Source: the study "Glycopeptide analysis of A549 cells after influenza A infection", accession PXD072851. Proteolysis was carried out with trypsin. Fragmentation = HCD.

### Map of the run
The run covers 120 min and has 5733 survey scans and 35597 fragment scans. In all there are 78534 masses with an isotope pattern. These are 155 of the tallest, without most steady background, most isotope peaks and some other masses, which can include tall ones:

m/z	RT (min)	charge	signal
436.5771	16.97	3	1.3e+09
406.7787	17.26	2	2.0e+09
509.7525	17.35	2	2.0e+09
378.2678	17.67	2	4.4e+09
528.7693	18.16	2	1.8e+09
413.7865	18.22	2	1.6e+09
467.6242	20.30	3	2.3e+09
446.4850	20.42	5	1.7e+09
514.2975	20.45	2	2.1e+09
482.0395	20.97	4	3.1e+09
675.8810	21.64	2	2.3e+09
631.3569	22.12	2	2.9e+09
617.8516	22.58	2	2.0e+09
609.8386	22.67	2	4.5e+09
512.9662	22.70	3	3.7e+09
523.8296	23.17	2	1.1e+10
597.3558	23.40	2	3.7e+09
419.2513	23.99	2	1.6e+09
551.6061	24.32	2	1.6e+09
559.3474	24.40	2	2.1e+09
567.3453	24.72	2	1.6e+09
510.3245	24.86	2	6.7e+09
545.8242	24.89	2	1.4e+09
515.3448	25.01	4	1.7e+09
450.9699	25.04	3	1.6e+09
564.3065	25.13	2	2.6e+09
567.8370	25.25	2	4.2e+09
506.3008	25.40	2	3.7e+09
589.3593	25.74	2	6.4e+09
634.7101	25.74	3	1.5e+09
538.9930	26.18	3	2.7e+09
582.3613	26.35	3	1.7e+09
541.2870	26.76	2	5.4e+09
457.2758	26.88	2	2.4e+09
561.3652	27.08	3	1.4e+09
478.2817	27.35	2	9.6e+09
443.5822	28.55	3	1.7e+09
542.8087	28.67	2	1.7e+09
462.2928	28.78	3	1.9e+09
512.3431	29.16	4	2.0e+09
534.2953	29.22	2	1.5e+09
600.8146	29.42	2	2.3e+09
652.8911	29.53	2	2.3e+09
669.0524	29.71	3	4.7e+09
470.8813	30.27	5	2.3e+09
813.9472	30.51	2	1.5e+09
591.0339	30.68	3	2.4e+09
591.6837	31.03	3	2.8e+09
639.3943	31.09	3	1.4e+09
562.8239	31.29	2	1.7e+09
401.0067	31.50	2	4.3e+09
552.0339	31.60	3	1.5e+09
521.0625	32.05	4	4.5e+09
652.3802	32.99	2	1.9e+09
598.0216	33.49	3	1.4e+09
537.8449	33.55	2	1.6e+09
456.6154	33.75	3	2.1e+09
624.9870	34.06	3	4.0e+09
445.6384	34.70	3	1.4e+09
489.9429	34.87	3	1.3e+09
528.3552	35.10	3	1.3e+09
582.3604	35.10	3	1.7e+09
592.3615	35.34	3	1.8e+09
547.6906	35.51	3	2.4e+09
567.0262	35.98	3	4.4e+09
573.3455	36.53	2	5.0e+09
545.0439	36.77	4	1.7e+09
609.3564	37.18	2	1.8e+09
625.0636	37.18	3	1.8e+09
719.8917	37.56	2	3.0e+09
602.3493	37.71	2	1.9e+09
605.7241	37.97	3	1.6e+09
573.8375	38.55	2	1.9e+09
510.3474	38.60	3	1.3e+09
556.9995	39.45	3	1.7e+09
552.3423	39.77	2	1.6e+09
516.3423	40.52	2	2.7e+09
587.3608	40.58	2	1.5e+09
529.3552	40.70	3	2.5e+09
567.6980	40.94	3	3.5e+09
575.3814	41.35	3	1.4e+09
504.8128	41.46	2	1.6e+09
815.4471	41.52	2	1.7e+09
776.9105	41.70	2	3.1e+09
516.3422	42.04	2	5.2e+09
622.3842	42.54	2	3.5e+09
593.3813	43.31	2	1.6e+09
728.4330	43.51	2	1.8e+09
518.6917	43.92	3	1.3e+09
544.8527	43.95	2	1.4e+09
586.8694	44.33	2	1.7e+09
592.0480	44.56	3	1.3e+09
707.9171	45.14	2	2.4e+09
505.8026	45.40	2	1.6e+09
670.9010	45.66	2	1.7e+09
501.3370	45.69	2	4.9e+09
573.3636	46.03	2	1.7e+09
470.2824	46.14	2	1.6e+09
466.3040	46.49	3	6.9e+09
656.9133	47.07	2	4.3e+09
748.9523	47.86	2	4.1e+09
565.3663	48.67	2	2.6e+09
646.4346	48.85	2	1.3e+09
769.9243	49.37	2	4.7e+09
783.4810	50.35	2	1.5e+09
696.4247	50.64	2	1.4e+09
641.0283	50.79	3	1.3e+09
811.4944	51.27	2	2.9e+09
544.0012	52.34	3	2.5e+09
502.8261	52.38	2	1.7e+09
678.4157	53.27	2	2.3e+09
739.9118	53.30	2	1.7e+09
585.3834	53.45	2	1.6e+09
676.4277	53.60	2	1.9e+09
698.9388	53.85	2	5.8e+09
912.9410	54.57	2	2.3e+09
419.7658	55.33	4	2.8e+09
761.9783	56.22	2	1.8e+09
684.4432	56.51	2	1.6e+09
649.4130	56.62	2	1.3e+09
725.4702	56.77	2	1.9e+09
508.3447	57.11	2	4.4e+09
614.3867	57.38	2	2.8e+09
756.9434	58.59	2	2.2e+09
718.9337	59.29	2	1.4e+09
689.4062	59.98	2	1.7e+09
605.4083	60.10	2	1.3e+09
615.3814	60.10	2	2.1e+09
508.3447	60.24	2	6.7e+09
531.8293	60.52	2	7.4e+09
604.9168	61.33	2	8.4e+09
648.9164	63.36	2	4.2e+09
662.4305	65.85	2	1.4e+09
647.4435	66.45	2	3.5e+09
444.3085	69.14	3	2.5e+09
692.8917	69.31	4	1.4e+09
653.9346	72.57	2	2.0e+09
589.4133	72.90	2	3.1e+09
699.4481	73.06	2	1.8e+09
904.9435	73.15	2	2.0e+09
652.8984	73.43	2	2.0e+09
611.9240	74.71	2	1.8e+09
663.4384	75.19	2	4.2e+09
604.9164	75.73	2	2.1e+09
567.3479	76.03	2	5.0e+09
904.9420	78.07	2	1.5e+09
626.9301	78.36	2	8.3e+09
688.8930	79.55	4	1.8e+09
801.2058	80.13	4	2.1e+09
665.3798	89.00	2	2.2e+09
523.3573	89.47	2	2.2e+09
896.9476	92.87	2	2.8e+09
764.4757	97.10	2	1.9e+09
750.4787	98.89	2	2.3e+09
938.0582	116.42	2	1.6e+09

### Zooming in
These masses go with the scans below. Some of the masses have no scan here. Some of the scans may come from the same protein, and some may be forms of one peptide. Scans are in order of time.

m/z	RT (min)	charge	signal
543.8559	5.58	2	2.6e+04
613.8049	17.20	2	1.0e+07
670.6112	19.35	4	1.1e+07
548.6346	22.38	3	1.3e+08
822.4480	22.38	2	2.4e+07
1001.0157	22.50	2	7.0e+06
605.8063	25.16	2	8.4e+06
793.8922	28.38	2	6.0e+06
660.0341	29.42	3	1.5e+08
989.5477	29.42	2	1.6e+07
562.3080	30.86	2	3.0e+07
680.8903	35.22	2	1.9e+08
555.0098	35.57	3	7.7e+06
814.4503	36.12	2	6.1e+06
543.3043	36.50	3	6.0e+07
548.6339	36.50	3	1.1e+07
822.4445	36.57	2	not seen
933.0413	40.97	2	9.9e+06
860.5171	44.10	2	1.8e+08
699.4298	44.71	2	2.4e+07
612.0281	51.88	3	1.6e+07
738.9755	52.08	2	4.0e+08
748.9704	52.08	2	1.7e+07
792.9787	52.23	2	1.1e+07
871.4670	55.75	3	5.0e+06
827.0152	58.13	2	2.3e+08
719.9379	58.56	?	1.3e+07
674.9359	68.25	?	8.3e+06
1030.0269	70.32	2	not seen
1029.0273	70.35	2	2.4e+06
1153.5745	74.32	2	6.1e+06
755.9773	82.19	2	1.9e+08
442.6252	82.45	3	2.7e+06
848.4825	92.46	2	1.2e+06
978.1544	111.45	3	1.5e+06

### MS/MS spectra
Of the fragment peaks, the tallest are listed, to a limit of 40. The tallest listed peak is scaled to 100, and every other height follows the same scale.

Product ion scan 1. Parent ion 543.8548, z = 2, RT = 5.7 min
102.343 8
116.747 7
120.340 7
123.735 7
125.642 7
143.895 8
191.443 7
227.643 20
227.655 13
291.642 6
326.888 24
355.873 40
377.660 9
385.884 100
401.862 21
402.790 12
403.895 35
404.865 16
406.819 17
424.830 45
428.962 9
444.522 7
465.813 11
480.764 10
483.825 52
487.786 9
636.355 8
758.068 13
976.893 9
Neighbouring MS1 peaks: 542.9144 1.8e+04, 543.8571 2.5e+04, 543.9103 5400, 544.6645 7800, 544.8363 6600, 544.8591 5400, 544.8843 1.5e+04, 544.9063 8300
Rank 1: no confident match

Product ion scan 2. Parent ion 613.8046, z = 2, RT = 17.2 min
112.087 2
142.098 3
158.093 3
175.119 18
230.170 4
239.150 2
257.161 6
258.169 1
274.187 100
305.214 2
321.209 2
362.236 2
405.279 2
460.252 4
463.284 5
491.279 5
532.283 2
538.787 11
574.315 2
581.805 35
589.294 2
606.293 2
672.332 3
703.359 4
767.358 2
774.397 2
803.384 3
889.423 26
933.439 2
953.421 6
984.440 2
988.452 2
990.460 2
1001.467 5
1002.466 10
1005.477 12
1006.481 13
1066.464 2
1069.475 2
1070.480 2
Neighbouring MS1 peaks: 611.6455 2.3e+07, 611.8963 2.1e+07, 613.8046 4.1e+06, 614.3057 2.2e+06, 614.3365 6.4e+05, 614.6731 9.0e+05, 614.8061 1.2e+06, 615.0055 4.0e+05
Rank 1: [TMTpro]-GEM[Oxidation]EADVR 99%
What each peak is: 175.119 is y1; 274.187 is y2; 460.252 is y4; 589.294 is y5; 362.236 is b1; 491.279 is b2; 767.358 is b4; 953.421 is b6; 158.093 is y1-NH3; 257.161 is y2-NH3; 672.332 is y6-CH4SO; 574.315 is b3-CH4SO; 703.359 is b4-CH4SO; 774.397 is b5-CH4SO; 889.423 is b6-CH4SO; 463.284 is a2; 581.805 is p-CH4SO 2+; 112.087 is immonium R-NH3; 305.214 is whole tag

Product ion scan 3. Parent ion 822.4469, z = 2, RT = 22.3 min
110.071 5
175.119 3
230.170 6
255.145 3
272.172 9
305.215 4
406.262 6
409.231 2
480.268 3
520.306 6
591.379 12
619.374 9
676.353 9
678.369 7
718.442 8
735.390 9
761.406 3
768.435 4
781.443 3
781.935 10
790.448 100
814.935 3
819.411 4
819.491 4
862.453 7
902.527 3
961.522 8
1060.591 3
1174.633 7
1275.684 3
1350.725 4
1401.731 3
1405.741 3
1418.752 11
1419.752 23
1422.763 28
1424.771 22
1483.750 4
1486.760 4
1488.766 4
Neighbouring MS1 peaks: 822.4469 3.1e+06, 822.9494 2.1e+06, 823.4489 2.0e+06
Rank 1: [TMTpro]-TNVVTM[Oxidation]PTAHPR 99%
What each peak is: 175.119 is y1; 272.172 is y2; 409.231 is y3; 480.268 is y4; 678.369 is y6; 406.262 is b1; 520.306 is b2; 619.374 is b3; 718.442 is b4; 819.491 is b5; 735.390 is b11 2+; 255.145 is y2-NH3; 761.406 is y7-CH4SO; 862.453 is y8-CH4SO; 961.522 is y9-CH4SO; 1060.591 is y10-CH4SO; 1174.633 is y11-CH4SO; 902.527 is b6-CH4SO; 591.379 is a3; 790.448 is p-CH4SO 2+; 110.071 is immonium H; 305.215 is whole tag

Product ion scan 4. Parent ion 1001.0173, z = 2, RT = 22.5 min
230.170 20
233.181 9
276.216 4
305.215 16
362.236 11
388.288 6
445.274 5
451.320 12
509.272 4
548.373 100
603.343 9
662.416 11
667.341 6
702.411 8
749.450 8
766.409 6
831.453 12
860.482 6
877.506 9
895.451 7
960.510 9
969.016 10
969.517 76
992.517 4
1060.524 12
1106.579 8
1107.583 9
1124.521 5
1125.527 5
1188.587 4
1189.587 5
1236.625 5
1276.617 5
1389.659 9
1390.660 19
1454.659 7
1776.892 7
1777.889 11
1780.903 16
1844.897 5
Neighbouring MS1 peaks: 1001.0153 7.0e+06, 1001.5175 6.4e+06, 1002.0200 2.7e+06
Rank 1: [TMTpro]-GM[Oxidation]GTVEGGDQSNPK[TMTpro] 99%
What each peak is: 451.320 is y1; 548.373 is y2; 662.416 is y3; 749.450 is y4; 877.506 is y5; 1106.579 is y8; 362.236 is b1; 509.272 is b2; 667.341 is b4; 766.409 is b5; 895.451 is b6; 1124.521 is b9; 860.482 is y5-NH3; 445.274 is b2-CH4SO; 603.343 is b4-CH4SO; 702.411 is b5-CH4SO; 831.453 is b6-CH4SO; 1060.524 is b9-CH4SO; 1188.587 is b10-CH4SO; 1389.659 is b12-CH4SO; 969.016 is p-CH4SO 2+; 305.215 is whole tag; 1107.583 is y8 isotope; 1125.527 is b9 isotope; 1189.587 is b10-CH4SO isotope

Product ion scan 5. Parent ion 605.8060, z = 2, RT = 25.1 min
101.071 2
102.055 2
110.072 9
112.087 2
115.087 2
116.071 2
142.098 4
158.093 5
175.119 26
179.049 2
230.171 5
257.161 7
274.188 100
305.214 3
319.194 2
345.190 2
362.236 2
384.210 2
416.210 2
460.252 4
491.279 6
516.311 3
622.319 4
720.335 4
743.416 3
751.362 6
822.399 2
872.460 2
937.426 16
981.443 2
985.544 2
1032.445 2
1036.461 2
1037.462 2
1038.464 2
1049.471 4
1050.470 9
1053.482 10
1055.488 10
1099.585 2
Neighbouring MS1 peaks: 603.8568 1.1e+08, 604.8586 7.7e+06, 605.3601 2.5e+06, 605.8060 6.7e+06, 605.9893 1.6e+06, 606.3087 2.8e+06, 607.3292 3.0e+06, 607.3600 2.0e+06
Against scan 2, the neutral mass is about 16.00 Da lighter. The peaks in common include that scan's b1, b2, y1, y2 and y4. Moved by the same mass: scan 2's b4 to 751.362, b6 to 937.426.
Rank 1: [TMTpro]-GEMEADVR 99%
What each peak is: 175.119 is y1; 274.188 is y2; 460.252 is y4; 720.335 is y6; 362.236 is b1; 491.279 is b2; 622.319 is b3; 751.362 is b4; 822.399 is b5; 937.426 is b6; 158.093 is y1-NH3; 257.161 is y2-NH3; 102.055 is immonium E; 112.087 is immonium R-NH3; 305.214 is whole tag

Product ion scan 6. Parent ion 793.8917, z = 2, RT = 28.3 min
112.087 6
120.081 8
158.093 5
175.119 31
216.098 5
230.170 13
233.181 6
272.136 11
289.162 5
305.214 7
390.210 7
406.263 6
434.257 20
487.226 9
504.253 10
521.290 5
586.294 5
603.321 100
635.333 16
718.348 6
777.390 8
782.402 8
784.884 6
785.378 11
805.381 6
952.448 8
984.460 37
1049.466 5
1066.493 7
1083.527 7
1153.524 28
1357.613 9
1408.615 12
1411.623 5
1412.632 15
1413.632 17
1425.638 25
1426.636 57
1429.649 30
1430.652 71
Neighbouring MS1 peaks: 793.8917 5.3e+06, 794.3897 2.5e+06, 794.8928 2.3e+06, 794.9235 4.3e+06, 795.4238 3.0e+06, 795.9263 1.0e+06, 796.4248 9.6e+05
Rank 1: [TMTpro]-ESNFSDVNTNR 99%
What each peak is: 175.119 is y1; 289.162 is y2; 390.210 is y3; 504.253 is y4; 603.321 is y5; 718.348 is y6; 805.381 is y7; 952.448 is y8; 1066.493 is y9; 1153.524 is y10; 434.257 is b1; 521.290 is b2; 635.333 is b3; 782.402 is b4; 984.460 is b6; 1083.527 is b7; 158.093 is y1-NH3; 272.136 is y2-NH3; 487.226 is y4-NH3; 586.294 is y5-NH3; 1049.466 is y9-NH3; 406.263 is a1; 784.884 is p-H2O 2+; 785.378 is p-NH3 2+; 216.098 is int NT; 112.087 is immonium R-NH3; 120.081 is immonium F; 305.214 is whole tag

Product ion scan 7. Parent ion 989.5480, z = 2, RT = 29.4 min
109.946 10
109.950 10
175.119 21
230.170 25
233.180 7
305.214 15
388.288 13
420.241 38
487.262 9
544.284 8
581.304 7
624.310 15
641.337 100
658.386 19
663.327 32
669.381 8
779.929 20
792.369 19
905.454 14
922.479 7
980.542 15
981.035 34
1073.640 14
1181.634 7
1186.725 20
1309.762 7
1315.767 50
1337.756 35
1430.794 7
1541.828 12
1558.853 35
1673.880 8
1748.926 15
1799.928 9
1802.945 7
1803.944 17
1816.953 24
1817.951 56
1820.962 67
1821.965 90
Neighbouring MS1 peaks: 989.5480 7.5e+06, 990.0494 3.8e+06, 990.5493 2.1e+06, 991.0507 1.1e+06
Rank 1: [TMTpro]-DQDELK[TMTpro]PGPTNR 99%
What each peak is: 175.119 is y1; 487.262 is y4; 544.284 is y5; 641.337 is y6; 1073.640 is y7; 1186.725 is y8; 1315.767 is y9; 658.386 is y9 2+; 1430.794 is y10; 1558.853 is y11; 779.929 is y11 2+; 420.241 is b1; 663.327 is b3; 792.369 is b4; 905.454 is b5; 1337.756 is b6; 669.381 is b6 2+; 624.310 is y6-NH3; 1541.828 is y11-NH3; 1309.762 is a6; 980.542 is p-H2O 2+; 981.035 is p-NH3 2+; 305.214 is whole tag

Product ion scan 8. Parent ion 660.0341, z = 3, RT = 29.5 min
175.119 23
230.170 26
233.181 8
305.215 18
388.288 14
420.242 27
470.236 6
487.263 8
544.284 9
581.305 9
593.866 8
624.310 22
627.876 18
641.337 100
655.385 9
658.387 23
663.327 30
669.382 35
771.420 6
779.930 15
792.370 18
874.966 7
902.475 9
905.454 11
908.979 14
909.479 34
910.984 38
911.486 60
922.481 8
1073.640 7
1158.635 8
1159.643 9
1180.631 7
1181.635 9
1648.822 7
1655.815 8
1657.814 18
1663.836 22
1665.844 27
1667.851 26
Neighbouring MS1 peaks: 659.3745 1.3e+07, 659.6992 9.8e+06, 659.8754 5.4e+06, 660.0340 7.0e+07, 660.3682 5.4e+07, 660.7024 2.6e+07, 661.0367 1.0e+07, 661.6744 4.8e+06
Same neutral mass as scan 7, at another charge and at about the same time. Recurring here: that scan's b6 2+, y1, y4, y5, y6, y7, y9 2+ and y11 2+.
Rank 1: [TMTpro]-DQDELK[TMTpro]PGPTNR 99%
What each peak is: 175.119 is y1; 487.263 is y4; 544.284 is y5; 641.337 is y6; 1073.640 is y7; 593.866 is y8 2+; 658.387 is y9 2+; 779.930 is y11 2+; 420.242 is b1; 663.327 is b3; 792.370 is b4; 905.454 is b5; 669.382 is b6 2+; 470.236 is y4-NH3; 624.310 is y6-NH3; 771.420 is y11-NH3 2+; 305.215 is whole tag

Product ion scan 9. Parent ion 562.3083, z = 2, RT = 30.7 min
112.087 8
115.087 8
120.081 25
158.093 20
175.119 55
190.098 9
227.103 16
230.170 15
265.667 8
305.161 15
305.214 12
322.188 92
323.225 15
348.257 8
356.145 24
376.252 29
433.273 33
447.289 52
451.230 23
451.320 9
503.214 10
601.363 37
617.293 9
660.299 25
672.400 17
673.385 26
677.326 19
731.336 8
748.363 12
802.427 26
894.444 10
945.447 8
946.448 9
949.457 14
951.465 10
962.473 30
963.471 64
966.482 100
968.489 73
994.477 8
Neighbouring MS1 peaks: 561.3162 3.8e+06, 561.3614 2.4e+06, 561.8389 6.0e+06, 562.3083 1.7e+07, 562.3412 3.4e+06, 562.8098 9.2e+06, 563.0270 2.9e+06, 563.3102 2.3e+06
Rank 1: [TMTpro]-AAPEEFR 99%
What each peak is: 175.119 is y1; 322.188 is y2; 451.230 is y3; 677.326 is y5; 748.363 is y6; 376.252 is b1; 447.289 is b2; 673.385 is b4; 802.427 is b5; 158.093 is y1-NH3; 305.161 is y2-NH3; 660.299 is y5-NH3; 731.336 is y6-NH3; 348.257 is a1; 227.103 is int PE; 356.145 is int PEE; 503.214 is int PEEF; 112.087 is immonium R-NH3; 120.081 is immonium F; 305.214 is whole tag

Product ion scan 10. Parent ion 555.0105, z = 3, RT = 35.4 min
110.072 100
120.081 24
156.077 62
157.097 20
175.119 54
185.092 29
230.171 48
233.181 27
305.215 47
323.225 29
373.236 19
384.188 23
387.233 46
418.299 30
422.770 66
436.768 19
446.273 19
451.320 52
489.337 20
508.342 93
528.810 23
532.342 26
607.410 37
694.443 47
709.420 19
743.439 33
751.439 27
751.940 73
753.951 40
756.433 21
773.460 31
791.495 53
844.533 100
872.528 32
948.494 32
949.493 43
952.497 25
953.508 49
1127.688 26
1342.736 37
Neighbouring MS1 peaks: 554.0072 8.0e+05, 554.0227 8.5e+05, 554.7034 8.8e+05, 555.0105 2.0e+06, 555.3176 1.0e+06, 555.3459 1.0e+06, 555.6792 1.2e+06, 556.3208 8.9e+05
Rank 1: [TMTpro]-RGPASVPSVGK[TMTpro] 99%
What each peak is: 451.320 is y1; 508.342 is y2; 607.410 is y3; 694.443 is y4; 791.495 is y5; 773.460 is b5; 387.233 is b5 2+; 872.528 is b6; 436.768 is b6 2+; 528.810 is b8 2+; 756.433 is b5-NH3; 844.533 is a6; 305.215 is whole tag

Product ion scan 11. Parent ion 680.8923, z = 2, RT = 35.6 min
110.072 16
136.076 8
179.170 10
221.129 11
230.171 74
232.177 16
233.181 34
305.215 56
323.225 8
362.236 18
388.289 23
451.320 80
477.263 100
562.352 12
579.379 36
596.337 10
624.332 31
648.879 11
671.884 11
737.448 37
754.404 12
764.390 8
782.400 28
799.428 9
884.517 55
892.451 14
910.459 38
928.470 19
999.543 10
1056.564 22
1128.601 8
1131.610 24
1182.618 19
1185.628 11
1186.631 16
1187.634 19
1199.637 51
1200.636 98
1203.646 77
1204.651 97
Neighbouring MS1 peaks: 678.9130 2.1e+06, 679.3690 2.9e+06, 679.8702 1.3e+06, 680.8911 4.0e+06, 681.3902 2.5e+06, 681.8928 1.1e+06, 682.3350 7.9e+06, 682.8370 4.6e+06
Rank 1: [TMTpro]-GDFGTQK[TMTpro] 99%
What each peak is: 451.320 is y1; 579.379 is y2; 737.448 is y4; 884.517 is y5; 999.543 is y6; 362.236 is b1; 477.263 is b2; 624.332 is b3; 782.400 is b5; 910.459 is b6; 562.352 is y2-NH3; 764.390 is b5-H2O; 892.451 is b6-H2O; 596.337 is a3; 754.404 is a5; 671.884 is p-H2O 2+; 305.215 is whole tag

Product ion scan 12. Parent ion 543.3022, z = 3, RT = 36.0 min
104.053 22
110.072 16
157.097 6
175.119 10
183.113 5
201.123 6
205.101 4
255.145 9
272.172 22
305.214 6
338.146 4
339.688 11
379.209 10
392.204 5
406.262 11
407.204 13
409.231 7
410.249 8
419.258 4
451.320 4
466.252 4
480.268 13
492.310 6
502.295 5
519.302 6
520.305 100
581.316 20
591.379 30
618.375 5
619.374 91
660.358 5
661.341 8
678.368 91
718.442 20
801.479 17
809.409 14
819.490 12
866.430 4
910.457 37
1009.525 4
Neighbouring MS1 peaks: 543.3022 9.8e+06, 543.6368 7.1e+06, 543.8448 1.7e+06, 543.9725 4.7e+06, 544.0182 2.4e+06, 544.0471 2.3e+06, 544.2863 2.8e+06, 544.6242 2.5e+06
Compared with scan 3, this peptide measures about 15.99 Da lighter. The peaks in common include scan 3's b3, b4, b5, y1, y2, y3, y4 and y6.
Rank 1: [TMTpro]-TNVVTMPTAHPR 99%
What each peak is: 175.119 is y1; 272.172 is y2; 409.231 is y3; 480.268 is y4; 581.316 is y5; 678.368 is y6; 339.688 is y6 2+; 809.409 is y7; 910.457 is y8; 1009.525 is y9; 406.262 is b1; 520.305 is b2; 619.374 is b3; 718.442 is b4; 819.490 is b5; 255.145 is y2-NH3; 392.204 is y3-NH3; 660.358 is y6-H2O; 661.341 is y6-NH3; 502.295 is b2-H2O; 801.479 is b5-H2O; 492.310 is a2; 591.379 is a3; 183.113 is int VT-H2O; 201.123 is int VT; 407.204 is int PTAH; 104.053 is immonium M; 110.072 is immonium H; 305.214 is whole tag

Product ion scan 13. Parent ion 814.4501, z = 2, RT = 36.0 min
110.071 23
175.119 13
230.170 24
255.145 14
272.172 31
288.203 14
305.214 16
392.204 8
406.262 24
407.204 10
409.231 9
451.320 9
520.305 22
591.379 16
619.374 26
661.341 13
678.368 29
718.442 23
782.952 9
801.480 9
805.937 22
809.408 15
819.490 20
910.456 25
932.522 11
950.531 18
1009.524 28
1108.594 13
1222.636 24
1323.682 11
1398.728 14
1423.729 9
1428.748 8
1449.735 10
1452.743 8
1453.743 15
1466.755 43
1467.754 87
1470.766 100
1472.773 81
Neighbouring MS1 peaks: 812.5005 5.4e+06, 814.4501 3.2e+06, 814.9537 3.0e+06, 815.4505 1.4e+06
Same neutral mass as scan 12, in a different charge state and at about the same time. Shared peaks include scan 12's b5, y1, y2, y3, y6, y7, y8 and y9.
Rank 1: [TMTpro]-TNVVTMPTAHPR 99%
What each peak is: 175.119 is y1; 272.172 is y2; 409.231 is y3; 678.368 is y6; 809.408 is y7; 910.456 is y8; 1009.524 is y9; 1108.594 is y10; 1222.636 is y11; 406.262 is b1; 520.305 is b2; 619.374 is b3; 718.442 is b4; 819.490 is b5; 950.531 is b6; 255.145 is y2-NH3; 392.204 is y3-NH3; 661.341 is y6-NH3; 801.480 is b5-H2O; 932.522 is b6-H2O; 591.379 is a3; 805.937 is p-NH3 2+; 407.204 is int PTAH; 110.071 is immonium H; 305.214 is whole tag

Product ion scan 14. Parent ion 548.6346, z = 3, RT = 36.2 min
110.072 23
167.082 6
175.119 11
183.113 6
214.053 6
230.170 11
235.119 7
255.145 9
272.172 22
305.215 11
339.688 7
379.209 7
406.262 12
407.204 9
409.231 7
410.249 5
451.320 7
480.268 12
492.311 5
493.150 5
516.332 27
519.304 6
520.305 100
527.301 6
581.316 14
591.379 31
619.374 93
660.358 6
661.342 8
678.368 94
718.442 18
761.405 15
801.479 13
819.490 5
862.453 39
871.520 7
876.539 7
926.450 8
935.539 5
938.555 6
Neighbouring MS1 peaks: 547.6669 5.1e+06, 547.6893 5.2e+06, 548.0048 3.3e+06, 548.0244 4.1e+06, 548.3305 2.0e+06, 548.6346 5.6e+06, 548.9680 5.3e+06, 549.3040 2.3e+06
Same neutral mass as scan 3, in a different charge state, but 14 min later. Shared peaks include that scan's b3, b4, b5, y1, y2, y3, y4 and y6.
Rank 1: [TMTpro]-TNVVTM[Oxidation]PTAHPR 99%
What each peak is: 175.119 is y1; 272.172 is y2; 409.231 is y3; 480.268 is y4; 581.316 is y5; 678.368 is y6; 339.688 is y6 2+; 926.450 is y8; 406.262 is b1; 520.305 is b2; 619.374 is b3; 718.442 is b4; 819.490 is b5; 255.145 is y2-NH3; 660.358 is y6-H2O; 661.342 is y6-NH3; 761.405 is y7-CH4SO; 862.453 is y8-CH4SO; 801.479 is b5-H2O; 492.311 is a2; 591.379 is a3; 527.301 is p-CH4SO 3+; 235.119 is int HP; 407.204 is int PTAH; 110.072 is immonium H; 305.215 is whole tag

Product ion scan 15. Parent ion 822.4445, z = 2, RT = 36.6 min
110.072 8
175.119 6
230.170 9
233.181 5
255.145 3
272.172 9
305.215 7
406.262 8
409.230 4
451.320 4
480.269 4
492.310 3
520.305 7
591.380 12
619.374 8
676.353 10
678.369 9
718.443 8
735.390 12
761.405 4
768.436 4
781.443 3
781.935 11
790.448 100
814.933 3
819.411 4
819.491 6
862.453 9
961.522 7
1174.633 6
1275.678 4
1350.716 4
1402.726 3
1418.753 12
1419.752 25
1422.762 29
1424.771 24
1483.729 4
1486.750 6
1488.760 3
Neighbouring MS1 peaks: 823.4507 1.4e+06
Same precursor as scan 3, but 14 min later. Recurring here: scan 3's b4, b5, b11 2+, y1, y2, y3, y4 and y6.
Rank 1: [TMTpro]-TNVVTM[Oxidation]PTAHPR 99%
What each peak is: 175.119 is y1; 272.172 is y2; 409.230 is y3; 480.269 is y4; 678.369 is y6; 406.262 is b1; 520.305 is b2; 619.374 is b3; 718.443 is b4; 819.491 is b5; 735.390 is b11 2+; 255.145 is y2-NH3; 761.405 is y7-CH4SO; 862.453 is y8-CH4SO; 961.522 is y9-CH4SO; 1174.633 is y11-CH4SO; 492.310 is a2; 591.380 is a3; 790.448 is p-CH4SO 2+; 110.072 is immonium H; 305.215 is whole tag

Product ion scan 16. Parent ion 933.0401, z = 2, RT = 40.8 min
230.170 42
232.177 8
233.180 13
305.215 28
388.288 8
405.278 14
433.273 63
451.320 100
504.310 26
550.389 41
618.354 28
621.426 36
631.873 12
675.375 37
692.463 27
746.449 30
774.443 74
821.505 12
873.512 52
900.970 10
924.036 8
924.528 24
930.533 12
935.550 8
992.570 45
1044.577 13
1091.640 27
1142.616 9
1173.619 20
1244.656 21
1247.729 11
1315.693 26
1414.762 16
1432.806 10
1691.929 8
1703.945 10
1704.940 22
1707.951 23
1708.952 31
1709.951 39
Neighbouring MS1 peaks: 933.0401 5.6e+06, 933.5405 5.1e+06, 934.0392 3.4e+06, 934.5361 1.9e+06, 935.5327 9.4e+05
Rank 1: [TMTpro]-QANGVVGNEAAVK[TMTpro] 99%
What each peak is: 451.320 is y1; 550.389 is y2; 621.426 is y3; 692.463 is y4; 821.505 is y5; 935.550 is y6; 992.570 is y7; 1091.640 is y8; 1247.729 is y10; 1432.806 is y12; 433.273 is b1; 504.310 is b2; 618.354 is b3; 675.375 is b4; 774.443 is b5; 873.512 is b6; 930.533 is b7; 1044.577 is b8; 1173.619 is b9; 1244.656 is b10; 1315.693 is b11; 1414.762 is b12; 405.278 is a1; 746.449 is a5; 924.036 is p-H2O 2+; 924.528 is p-NH3 2+; 305.215 is whole tag

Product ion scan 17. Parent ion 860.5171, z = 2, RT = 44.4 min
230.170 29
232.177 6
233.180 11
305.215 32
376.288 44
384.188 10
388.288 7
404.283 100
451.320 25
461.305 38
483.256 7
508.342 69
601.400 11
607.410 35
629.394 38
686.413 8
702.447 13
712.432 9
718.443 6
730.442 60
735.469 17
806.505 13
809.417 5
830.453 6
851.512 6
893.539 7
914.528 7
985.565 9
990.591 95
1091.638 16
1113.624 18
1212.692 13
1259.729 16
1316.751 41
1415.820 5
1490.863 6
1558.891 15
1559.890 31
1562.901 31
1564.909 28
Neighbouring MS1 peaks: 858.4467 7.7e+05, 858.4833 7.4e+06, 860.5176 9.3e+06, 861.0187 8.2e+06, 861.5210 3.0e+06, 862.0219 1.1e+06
Rank 1: [TMTpro]-VGPATPSAQVGK[TMTpro] 99%
What each peak is: 451.320 is y1; 508.342 is y2; 607.410 is y3; 735.469 is y4; 806.505 is y5; 893.539 is y6; 990.591 is y7; 1091.638 is y8; 1259.729 is y10; 1316.751 is y11; 404.283 is b1; 461.305 is b2; 629.394 is b4; 730.442 is b5; 914.528 is b7; 985.565 is b8; 1113.624 is b9; 1212.692 is b10; 718.443 is y4-NH3; 712.432 is b5-H2O; 376.288 is a1; 601.400 is a4; 702.447 is a5; 851.512 is p-H2O 2+; 384.188 is int PSAQ; 483.256 is int PSAQV; 305.215 is whole tag

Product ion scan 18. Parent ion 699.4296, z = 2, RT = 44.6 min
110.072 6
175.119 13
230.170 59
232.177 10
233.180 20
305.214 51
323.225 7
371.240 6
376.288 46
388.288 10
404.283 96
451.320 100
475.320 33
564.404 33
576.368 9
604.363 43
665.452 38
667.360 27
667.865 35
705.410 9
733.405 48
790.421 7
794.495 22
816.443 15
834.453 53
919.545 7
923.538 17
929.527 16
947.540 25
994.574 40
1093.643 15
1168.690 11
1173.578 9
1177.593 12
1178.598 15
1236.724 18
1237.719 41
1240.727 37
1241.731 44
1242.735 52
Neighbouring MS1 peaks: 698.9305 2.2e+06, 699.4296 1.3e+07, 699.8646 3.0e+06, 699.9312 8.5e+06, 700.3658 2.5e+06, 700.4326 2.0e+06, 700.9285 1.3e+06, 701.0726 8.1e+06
Rank 1: [TMTpro]-VAEETIK[TMTpro] 99%
What each peak is: 451.320 is y1; 564.404 is y2; 665.452 is y3; 794.495 is y4; 923.538 is y5; 994.574 is y6; 404.283 is b1; 475.320 is b2; 604.363 is b3; 733.405 is b4; 834.453 is b5; 947.540 is b6; 816.443 is b5-H2O; 929.527 is b6-H2O; 376.288 is a1; 576.368 is a3; 705.410 is a4; 919.545 is a6; 305.214 is whole tag

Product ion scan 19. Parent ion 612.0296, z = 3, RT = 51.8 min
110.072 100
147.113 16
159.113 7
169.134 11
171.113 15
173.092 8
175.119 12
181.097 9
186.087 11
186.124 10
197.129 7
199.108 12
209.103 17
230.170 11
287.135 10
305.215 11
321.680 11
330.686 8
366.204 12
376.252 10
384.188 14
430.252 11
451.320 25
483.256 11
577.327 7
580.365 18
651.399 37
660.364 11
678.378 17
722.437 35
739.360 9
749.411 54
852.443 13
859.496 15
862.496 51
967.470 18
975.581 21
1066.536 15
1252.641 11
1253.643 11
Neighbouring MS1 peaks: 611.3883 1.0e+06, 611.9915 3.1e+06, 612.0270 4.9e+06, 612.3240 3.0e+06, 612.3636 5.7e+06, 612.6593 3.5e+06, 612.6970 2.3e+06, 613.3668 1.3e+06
Rank 1: [TMTpro]-NGTTALIHAAEK[TMTpro] 99%
What each peak is: 451.320 is y1; 580.365 is y2; 651.399 is y3; 722.437 is y4; 859.496 is y5; 430.252 is y5 2+; 577.327 is b3; 678.378 is b4; 749.411 is b5; 862.496 is b6; 975.581 is b7; 660.364 is b4-H2O; 173.092 is int TA; 209.103 is int HA; 110.072 is immonium H; 305.215 is whole tag

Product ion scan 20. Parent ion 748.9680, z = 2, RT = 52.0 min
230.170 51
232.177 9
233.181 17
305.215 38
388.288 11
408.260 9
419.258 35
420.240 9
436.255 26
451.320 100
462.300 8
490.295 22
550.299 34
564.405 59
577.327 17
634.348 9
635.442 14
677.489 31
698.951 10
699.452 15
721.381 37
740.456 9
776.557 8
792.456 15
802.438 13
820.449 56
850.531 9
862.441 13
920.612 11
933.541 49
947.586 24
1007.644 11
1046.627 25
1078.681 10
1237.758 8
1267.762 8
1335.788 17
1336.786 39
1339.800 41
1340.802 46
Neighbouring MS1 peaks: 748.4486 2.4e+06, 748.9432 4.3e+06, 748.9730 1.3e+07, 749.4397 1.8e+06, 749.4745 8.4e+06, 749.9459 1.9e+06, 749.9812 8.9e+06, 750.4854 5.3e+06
Rank 1: [TMTpro]-NASGSVILK[TMTpro] 99%
What each peak is: 451.320 is y1; 564.405 is y2; 677.489 is y3; 776.557 is y4; 920.612 is y6; 1007.644 is y7; 1078.681 is y8; 419.258 is b1; 490.295 is b2; 577.327 is b3; 634.348 is b4; 721.381 is b5; 820.449 is b6; 933.541 is b7; 1046.627 is b8; 802.438 is b6-H2O; 462.300 is a2; 792.456 is a6; 740.456 is p-NH3 2+; 305.215 is whole tag

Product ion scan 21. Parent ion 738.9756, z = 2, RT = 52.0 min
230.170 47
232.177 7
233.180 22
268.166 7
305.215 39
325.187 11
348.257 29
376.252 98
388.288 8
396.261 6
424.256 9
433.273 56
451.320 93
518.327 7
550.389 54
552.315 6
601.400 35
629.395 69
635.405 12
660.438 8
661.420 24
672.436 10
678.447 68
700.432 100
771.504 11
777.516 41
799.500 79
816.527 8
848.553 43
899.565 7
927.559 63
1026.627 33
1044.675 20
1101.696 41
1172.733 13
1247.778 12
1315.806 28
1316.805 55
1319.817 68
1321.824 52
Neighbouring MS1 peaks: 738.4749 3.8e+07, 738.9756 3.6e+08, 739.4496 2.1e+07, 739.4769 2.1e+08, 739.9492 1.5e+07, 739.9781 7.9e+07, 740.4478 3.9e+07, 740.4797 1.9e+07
Rank 1: [TMTpro]-AGPVAVQVK[TMTpro] 99%
What each peak is: 451.320 is y1; 550.389 is y2; 678.447 is y3; 777.516 is y4; 848.553 is y5; 1044.675 is y7; 1101.696 is y8; 376.252 is b1; 433.273 is b2; 629.395 is b4; 700.432 is b5; 799.500 is b6; 927.559 is b7; 1026.627 is b8; 660.438 is y3-H2O; 661.420 is y3-NH3; 348.257 is a1; 601.400 is a4; 672.436 is a5; 771.504 is a6; 899.565 is a7; 268.166 is int PVA; 325.187 is int GPVA; 305.215 is whole tag

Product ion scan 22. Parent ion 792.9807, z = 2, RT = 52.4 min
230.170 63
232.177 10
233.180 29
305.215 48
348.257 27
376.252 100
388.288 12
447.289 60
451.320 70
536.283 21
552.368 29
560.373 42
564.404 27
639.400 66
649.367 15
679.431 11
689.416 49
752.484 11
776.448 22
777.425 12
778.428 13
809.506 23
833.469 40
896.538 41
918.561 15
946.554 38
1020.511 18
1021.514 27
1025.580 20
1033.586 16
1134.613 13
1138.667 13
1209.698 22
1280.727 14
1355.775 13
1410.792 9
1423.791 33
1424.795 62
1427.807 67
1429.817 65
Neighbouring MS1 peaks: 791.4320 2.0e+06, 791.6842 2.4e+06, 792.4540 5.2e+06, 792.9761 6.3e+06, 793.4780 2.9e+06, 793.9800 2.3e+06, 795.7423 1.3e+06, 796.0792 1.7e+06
Rank 1: [TMTpro]-AALESGISTK[TMTpro] 99%
What each peak is: 451.320 is y1; 552.368 is y2; 639.400 is y3; 752.484 is y4; 809.506 is y5; 896.538 is y6; 1025.580 is y7; 1138.667 is y8; 1209.698 is y9; 376.252 is b1; 447.289 is b2; 560.373 is b3; 689.416 is b4; 776.448 is b5; 833.469 is b6; 946.554 is b7; 1033.586 is b8; 348.257 is a1; 918.561 is a7; 305.215 is whole tag
Likely co-fragmented peptide: [TMTpro]-AC[Carbamidomethyl]LQQDLK[TMTpro] (2+), giving 536.283 is b2; 564.404 is y2; 649.367 is b3; 679.431 is y3; 777.425 is b4; 1020.511 is b6

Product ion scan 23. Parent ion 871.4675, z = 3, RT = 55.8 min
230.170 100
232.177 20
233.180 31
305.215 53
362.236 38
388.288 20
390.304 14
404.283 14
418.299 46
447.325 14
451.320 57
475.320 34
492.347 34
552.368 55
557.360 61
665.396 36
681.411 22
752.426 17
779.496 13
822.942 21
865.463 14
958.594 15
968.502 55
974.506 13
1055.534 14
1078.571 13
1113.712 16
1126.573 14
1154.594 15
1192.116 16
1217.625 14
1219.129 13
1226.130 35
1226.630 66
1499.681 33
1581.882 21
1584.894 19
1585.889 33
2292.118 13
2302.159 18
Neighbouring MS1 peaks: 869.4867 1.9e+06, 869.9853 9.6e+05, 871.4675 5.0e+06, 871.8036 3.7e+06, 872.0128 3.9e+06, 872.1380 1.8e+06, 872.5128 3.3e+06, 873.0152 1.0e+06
Rank 1: [TMTpro]-GLW[Trp->Kynurenin]STDSAEEDK[TMTpro]ETK[TMTpro] 90%
What each peak is: 451.320 is y1; 552.368 is y2; 681.411 is y3; 1113.712 is y4; 557.360 is y4 2+; 974.506 is y12 2+; 362.236 is b1; 475.320 is b2; 665.396 is b3; 752.426 is b4; 968.502 is b6; 1055.534 is b7; 1126.573 is b8; 1499.681 is b11; 447.325 is a2; 865.463 is p-H2O 3+; 305.215 is whole tag

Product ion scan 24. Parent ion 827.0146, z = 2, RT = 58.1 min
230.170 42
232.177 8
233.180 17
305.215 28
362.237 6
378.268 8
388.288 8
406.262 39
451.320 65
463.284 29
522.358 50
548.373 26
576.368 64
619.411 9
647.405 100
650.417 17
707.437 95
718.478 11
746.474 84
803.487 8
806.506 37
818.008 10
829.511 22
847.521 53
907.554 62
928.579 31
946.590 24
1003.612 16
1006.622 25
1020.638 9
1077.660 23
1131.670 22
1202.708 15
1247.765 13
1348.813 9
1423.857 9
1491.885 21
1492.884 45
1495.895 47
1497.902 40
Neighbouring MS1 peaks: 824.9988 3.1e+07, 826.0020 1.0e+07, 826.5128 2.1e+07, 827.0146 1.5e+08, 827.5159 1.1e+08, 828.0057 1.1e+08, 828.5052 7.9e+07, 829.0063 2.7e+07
Rank 1: [TMTpro]-TGLAVTVGQAK[TMTpro] 99%
What each peak is: 451.320 is y1; 522.358 is y2; 650.417 is y3; 707.437 is y4; 806.506 is y5; 907.554 is y6; 1006.622 is y7; 1077.660 is y8; 1247.765 is y10; 406.262 is b1; 463.284 is b2; 576.368 is b3; 647.405 is b4; 746.474 is b5; 847.521 is b6; 946.590 is b7; 1003.612 is b8; 1131.670 is b9; 1202.708 is b10; 829.511 is b6-H2O; 928.579 is b7-H2O; 378.268 is a1; 548.373 is a3; 619.411 is a4; 718.478 is a5; 818.008 is p-H2O 2+; 305.215 is whole tag

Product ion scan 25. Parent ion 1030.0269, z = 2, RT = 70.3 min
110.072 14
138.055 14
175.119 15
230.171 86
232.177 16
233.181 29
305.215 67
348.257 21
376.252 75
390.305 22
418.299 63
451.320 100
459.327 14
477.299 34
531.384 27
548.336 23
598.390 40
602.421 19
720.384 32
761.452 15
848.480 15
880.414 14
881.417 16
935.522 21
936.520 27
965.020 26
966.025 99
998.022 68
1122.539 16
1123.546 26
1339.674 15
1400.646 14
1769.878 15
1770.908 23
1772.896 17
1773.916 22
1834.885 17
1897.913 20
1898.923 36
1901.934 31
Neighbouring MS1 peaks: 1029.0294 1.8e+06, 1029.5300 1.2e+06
Rank 1: [TMTpro]-ATAGDC[Carbamidomethyl]LESSYFK[TMTpro] as its M+2 isotope 90%
What each peak is: 451.320 is y1; 598.390 is y2; 761.452 is y3; 848.480 is y4; 935.522 is y5; 376.252 is b1; 477.299 is b2; 548.336 is b3; 720.384 is b5; 880.414 is b6; 1122.539 is b8; 348.257 is a1; 305.215 is whole tag; 881.417 is b6 isotope; 936.520 is y5 isotope; 1123.546 is b8 isotope

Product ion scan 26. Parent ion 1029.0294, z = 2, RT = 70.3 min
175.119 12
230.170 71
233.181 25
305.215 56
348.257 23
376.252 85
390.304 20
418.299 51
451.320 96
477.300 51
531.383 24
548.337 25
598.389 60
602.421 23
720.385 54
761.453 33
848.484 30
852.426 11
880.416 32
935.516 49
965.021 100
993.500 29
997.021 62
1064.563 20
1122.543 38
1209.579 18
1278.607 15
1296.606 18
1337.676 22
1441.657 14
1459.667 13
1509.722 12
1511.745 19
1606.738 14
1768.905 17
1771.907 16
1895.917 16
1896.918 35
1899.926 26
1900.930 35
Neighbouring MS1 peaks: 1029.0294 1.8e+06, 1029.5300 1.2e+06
Rank 1: [TMTpro]-ATAGDC[Carbamidomethyl]LESSYFK[TMTpro] 99%
What each peak is: 451.320 is y1; 598.389 is y2; 761.453 is y3; 848.484 is y4; 935.516 is y5; 1064.563 is y6; 1337.676 is y8; 1509.722 is y10; 376.252 is b1; 477.300 is b2; 548.337 is b3; 720.385 is b5; 880.416 is b6; 993.500 is b7; 1122.543 is b8; 1209.579 is b9; 1296.606 is b10; 1459.667 is b11; 1606.738 is b12; 1278.607 is b10-H2O; 1441.657 is b11-H2O; 348.257 is a1; 852.426 is a6; 305.215 is whole tag

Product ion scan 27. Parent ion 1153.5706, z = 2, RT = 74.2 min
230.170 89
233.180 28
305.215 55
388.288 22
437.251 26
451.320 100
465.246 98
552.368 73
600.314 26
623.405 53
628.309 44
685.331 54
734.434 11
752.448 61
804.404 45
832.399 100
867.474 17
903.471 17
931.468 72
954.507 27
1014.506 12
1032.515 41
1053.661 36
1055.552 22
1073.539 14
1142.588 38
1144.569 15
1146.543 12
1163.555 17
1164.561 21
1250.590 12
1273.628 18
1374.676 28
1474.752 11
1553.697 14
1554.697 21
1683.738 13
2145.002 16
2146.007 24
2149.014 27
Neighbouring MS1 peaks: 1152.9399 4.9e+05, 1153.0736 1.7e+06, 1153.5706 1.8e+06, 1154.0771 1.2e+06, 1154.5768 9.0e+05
Rank 1: [TMTpro]-C[Carbamidomethyl]YGFVTMSTSDEATK[TMTpro] as its M+1 isotope 99%
What each peak is: 451.320 is y1; 552.368 is y2; 623.405 is y3; 752.448 is y4; 867.474 is y5; 954.507 is y6; 1055.552 is y7; 1142.588 is y8; 1273.628 is y9; 1374.676 is y10; 465.246 is b1; 628.309 is b2; 685.331 is b3; 832.399 is b4; 931.468 is b5; 1032.515 is b6; 1163.555 is b7; 1250.590 is b8; 1553.697 is b11; 734.434 is y4-H2O; 1014.506 is b6-H2O; 437.251 is a1; 600.314 is a2; 804.404 is a4; 903.471 is a5; 305.215 is whole tag; 1164.561 is b7 isotope; 1554.697 is b11 isotope

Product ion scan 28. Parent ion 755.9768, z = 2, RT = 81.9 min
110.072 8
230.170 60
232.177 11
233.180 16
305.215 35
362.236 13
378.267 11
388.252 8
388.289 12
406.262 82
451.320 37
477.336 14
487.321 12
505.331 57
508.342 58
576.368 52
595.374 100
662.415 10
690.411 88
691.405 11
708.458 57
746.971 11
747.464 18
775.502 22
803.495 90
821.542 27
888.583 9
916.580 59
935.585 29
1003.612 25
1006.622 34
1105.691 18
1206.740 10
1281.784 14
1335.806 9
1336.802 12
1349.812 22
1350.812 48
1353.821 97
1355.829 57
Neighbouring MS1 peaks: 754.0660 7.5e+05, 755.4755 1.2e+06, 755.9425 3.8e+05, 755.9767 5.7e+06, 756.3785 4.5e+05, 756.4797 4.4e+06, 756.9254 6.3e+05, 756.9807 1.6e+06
Rank 1: [TMTpro]-TVANLLSGK[TMTpro] 99%
What each peak is: 451.320 is y1; 508.342 is y2; 595.374 is y3; 708.458 is y4; 821.542 is y5; 935.585 is y6; 1006.622 is y7; 1105.691 is y8; 406.262 is b1; 505.331 is b2; 576.368 is b3; 690.411 is b4; 803.495 is b5; 916.580 is b6; 1003.612 is b7; 487.321 is b2-H2O; 378.267 is a1; 477.336 is a2; 662.415 is a4; 775.502 is a5; 888.583 is a6; 746.971 is p-H2O 2+; 747.464 is p-NH3 2+; 305.215 is whole tag

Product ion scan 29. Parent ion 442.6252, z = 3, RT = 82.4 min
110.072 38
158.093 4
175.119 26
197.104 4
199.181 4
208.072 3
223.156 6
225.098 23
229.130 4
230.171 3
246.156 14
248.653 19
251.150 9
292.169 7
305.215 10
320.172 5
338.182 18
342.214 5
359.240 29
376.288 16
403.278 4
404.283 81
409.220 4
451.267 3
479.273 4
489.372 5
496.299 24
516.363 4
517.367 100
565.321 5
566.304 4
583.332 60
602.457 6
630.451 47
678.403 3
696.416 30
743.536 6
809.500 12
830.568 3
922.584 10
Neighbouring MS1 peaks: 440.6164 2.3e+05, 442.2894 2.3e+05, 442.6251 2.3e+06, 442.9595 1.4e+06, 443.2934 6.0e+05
Rank 1: [TMTpro]-VLLLSHLAR 99%
What each peak is: 175.119 is y1; 246.156 is y2; 359.240 is y3; 496.299 is y4; 248.653 is y4 2+; 583.332 is y5; 292.169 is y5 2+; 696.416 is y6; 809.500 is y7; 922.584 is y8; 404.283 is b1; 517.367 is b2; 630.451 is b3; 743.536 is b4; 830.568 is b5; 158.093 is y1-NH3; 229.130 is y2-NH3; 342.214 is y3-NH3; 479.273 is y4-NH3; 565.321 is y5-H2O; 566.304 is y5-NH3; 678.403 is y6-H2O; 376.288 is a1; 489.372 is a2; 602.457 is a3; 197.104 is int SH-CO; 223.156 is int HL-CO; 225.098 is int SH; 251.150 is int HL; 320.172 is int LSH-H2O; 338.182 is int LSH; 409.220 is int SHLA; 451.267 is int LLSH; 110.072 is immonium H; 305.215 is whole tag

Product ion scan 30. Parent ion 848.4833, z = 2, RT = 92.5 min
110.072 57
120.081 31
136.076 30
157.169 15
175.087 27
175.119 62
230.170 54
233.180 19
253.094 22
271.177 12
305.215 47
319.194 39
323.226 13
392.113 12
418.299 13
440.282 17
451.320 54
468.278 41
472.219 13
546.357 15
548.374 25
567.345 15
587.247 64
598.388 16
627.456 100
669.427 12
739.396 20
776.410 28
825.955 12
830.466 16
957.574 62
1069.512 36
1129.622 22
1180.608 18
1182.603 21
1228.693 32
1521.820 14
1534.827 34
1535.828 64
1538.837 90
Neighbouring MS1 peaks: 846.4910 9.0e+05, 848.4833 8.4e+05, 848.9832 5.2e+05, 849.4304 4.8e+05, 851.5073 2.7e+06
Rank 1: [TMTpro]-YVGDNTDLIILR 99%
What each peak is: 175.119 is y1; 627.456 is y5; 957.574 is y8; 1129.622 is y10; 1228.693 is y11; 468.278 is b1; 567.345 is b2; 739.396 is b4; 1069.512 is b7; 1182.603 is b8; 271.177 is y2-NH3; 440.282 is a1; 136.076 is immonium Y; 305.215 is whole tag

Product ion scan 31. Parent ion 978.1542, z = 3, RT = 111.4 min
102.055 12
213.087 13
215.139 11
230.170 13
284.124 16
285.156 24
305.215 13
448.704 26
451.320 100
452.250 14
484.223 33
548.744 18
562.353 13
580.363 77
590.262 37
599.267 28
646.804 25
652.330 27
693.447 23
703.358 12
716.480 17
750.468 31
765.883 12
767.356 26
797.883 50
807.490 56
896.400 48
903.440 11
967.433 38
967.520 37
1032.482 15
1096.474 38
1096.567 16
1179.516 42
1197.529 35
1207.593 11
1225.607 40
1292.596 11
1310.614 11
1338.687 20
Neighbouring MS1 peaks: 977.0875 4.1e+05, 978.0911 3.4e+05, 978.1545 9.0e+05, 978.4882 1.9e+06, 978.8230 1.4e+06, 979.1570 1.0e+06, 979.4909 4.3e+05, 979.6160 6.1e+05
Rank 1: [TMTpro]-M[Oxidation]AEDEAETIGNLIEEC[Carbamidomethyl]GGLEK[TMTpro] 99%
What each peak is: 451.320 is y1; 580.363 is y2; 693.447 is y3; 750.468 is y4; 807.490 is y5; 967.520 is y6; 1096.567 is y7; 1225.607 is y8; 1338.687 is y9; 452.250 is b1; 652.330 is b3; 767.356 is b4; 896.400 is b5; 967.433 is b6; 1096.474 is b7; 1197.529 is b8; 1310.614 is b9; 562.353 is y2-H2O; 1207.593 is y8-H2O; 703.358 is b4-CH4SO; 903.440 is b6-CH4SO; 1032.482 is b7-CH4SO; 1179.516 is b8-H2O; 1292.596 is b9-H2O; 215.139 is int TI; 285.156 is int IGN; 102.055 is immonium E; 305.215 is whole tag

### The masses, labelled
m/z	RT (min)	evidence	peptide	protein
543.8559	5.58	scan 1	unknown	-
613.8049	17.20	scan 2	[TMTpro]-GEM[Oxidation]EADVR	MPP2
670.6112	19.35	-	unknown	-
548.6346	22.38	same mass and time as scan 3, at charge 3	[TMTpro]-TNVVTM[Oxidation]PTAHPR	TCOF1
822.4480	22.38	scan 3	[TMTpro]-TNVVTM[Oxidation]PTAHPR	TCOF1
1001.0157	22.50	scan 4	[TMTpro]-GM[Oxidation]GTVEGGDQSNPK[TMTpro]	TCOF1
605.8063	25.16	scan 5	[TMTpro]-GEMEADVR	MPP2
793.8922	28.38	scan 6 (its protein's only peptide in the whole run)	[TMTpro]-ESNFSDVNTNR	LMBRD2 (rests on one peptide)
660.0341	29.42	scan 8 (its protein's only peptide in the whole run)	[TMTpro]-DQDELK[TMTpro]PGPTNR	SAFB2 (rests on one peptide)
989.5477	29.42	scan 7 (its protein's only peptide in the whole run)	[TMTpro]-DQDELK[TMTpro]PGPTNR	SAFB2 (rests on one peptide)
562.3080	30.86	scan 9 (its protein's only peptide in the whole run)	[TMTpro]-AAPEEFR	IGBP1 (rests on one peptide)
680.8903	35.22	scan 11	[TMTpro]-GDFGTQK[TMTpro]	KPNA4 (or a close relative)
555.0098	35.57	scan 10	[TMTpro]-RGPASVPSVGK[TMTpro]	TCOF1
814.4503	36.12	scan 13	[TMTpro]-TNVVTMPTAHPR	TCOF1
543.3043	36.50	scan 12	[TMTpro]-TNVVTMPTAHPR	TCOF1
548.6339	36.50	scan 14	[TMTpro]-TNVVTM[Oxidation]PTAHPR	TCOF1
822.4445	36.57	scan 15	[TMTpro]-TNVVTM[Oxidation]PTAHPR	TCOF1
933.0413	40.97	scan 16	[TMTpro]-QANGVVGNEAAVK[TMTpro]	SEC63
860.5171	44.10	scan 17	[TMTpro]-VGPATPSAQVGK[TMTpro]	TCOF1
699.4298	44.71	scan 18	[TMTpro]-VAEETIK[TMTpro]	MPHOSPH8
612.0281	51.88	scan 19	[TMTpro]-NGTTALIHAAEK[TMTpro]	MPHOSPH8
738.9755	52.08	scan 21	[TMTpro]-AGPVAVQVK[TMTpro]	TCOF1
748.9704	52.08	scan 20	[TMTpro]-NASGSVILK[TMTpro]	MPP2
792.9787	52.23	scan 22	[TMTpro]-AALESGISTK[TMTpro]	MPP2
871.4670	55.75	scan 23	[TMTpro]-GLW[Trp->Kynurenin]STDSAEEDK[TMTpro]ETK[TMTpro]	MPHOSPH8
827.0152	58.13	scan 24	[TMTpro]-TGLAVTVGQAK[TMTpro]	TCOF1
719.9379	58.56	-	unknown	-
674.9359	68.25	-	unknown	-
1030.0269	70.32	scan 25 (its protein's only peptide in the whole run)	[TMTpro]-ATAGDC[Carbamidomethyl]LESSYFK[TMTpro] as its M+2 isotope	CDK10 (rests on one peptide)
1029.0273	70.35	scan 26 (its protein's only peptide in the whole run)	[TMTpro]-ATAGDC[Carbamidomethyl]LESSYFK[TMTpro]	CDK10 (rests on one peptide)
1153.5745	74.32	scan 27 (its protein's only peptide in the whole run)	[TMTpro]-C[Carbamidomethyl]YGFVTMSTSDEATK[TMTpro] as its M+1 isotope	SAFB2 (rests on one peptide)
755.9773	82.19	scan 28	[TMTpro]-TVANLLSGK[TMTpro]	TCOF1
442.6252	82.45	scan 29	[TMTpro]-VLLLSHLAR	SEC63
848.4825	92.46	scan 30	[TMTpro]-YVGDNTDLIILR	ADSL
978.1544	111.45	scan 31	[TMTpro]-M[Oxidation]AEDEAETIGNLIEEC[Carbamidomethyl]GGLEK[TMTpro]	KPNA4

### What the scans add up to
- Scans 2, 5, 20 and 22: 3 peptides of MAGUK p55 subfamily member 2 (MPP2, Q14168). These scans cover residues 230-238, 429-436 and 506-515 of its 576 residues.
- Scans 3, 4, 10, 12, 13, 14, 15, 17, 21, 24 and 28: 7 peptides of Treacle protein (TCOF1, Q13428). These scans cover residues 147-155, 529-540, 592-600, 706-716, 842-852, 1019-1030 and 1424-1437 of its 1488 residues.
- Scans 7, 8 and 27: 2 peptides of Scaffold attachment factor B2 (SAFB2, Q14151). These scans cover residues 449-463 and 546-557 of its 953 residues.
- Scans 11 and 31: 2 peptides of Importin subunit alpha-3 (KPNA4, O00629). These scans cover residues 380-386 and 441-461 of its 521 residues. 1 of the peptides could also come from a close relative.
- Scans 16 and 29: 2 peptides of Translocation protein SEC63 homolog (SEC63, Q9UGP8). These scans cover residues 303-311 and 551-563 of its 760 residues.
- Scans 18, 19 and 23: 3 peptides of M-phase phosphoprotein 8 (MPHOSPH8, Q99549). These scans cover residues 397-411, 633-644 and 729-735 of its 860 residues.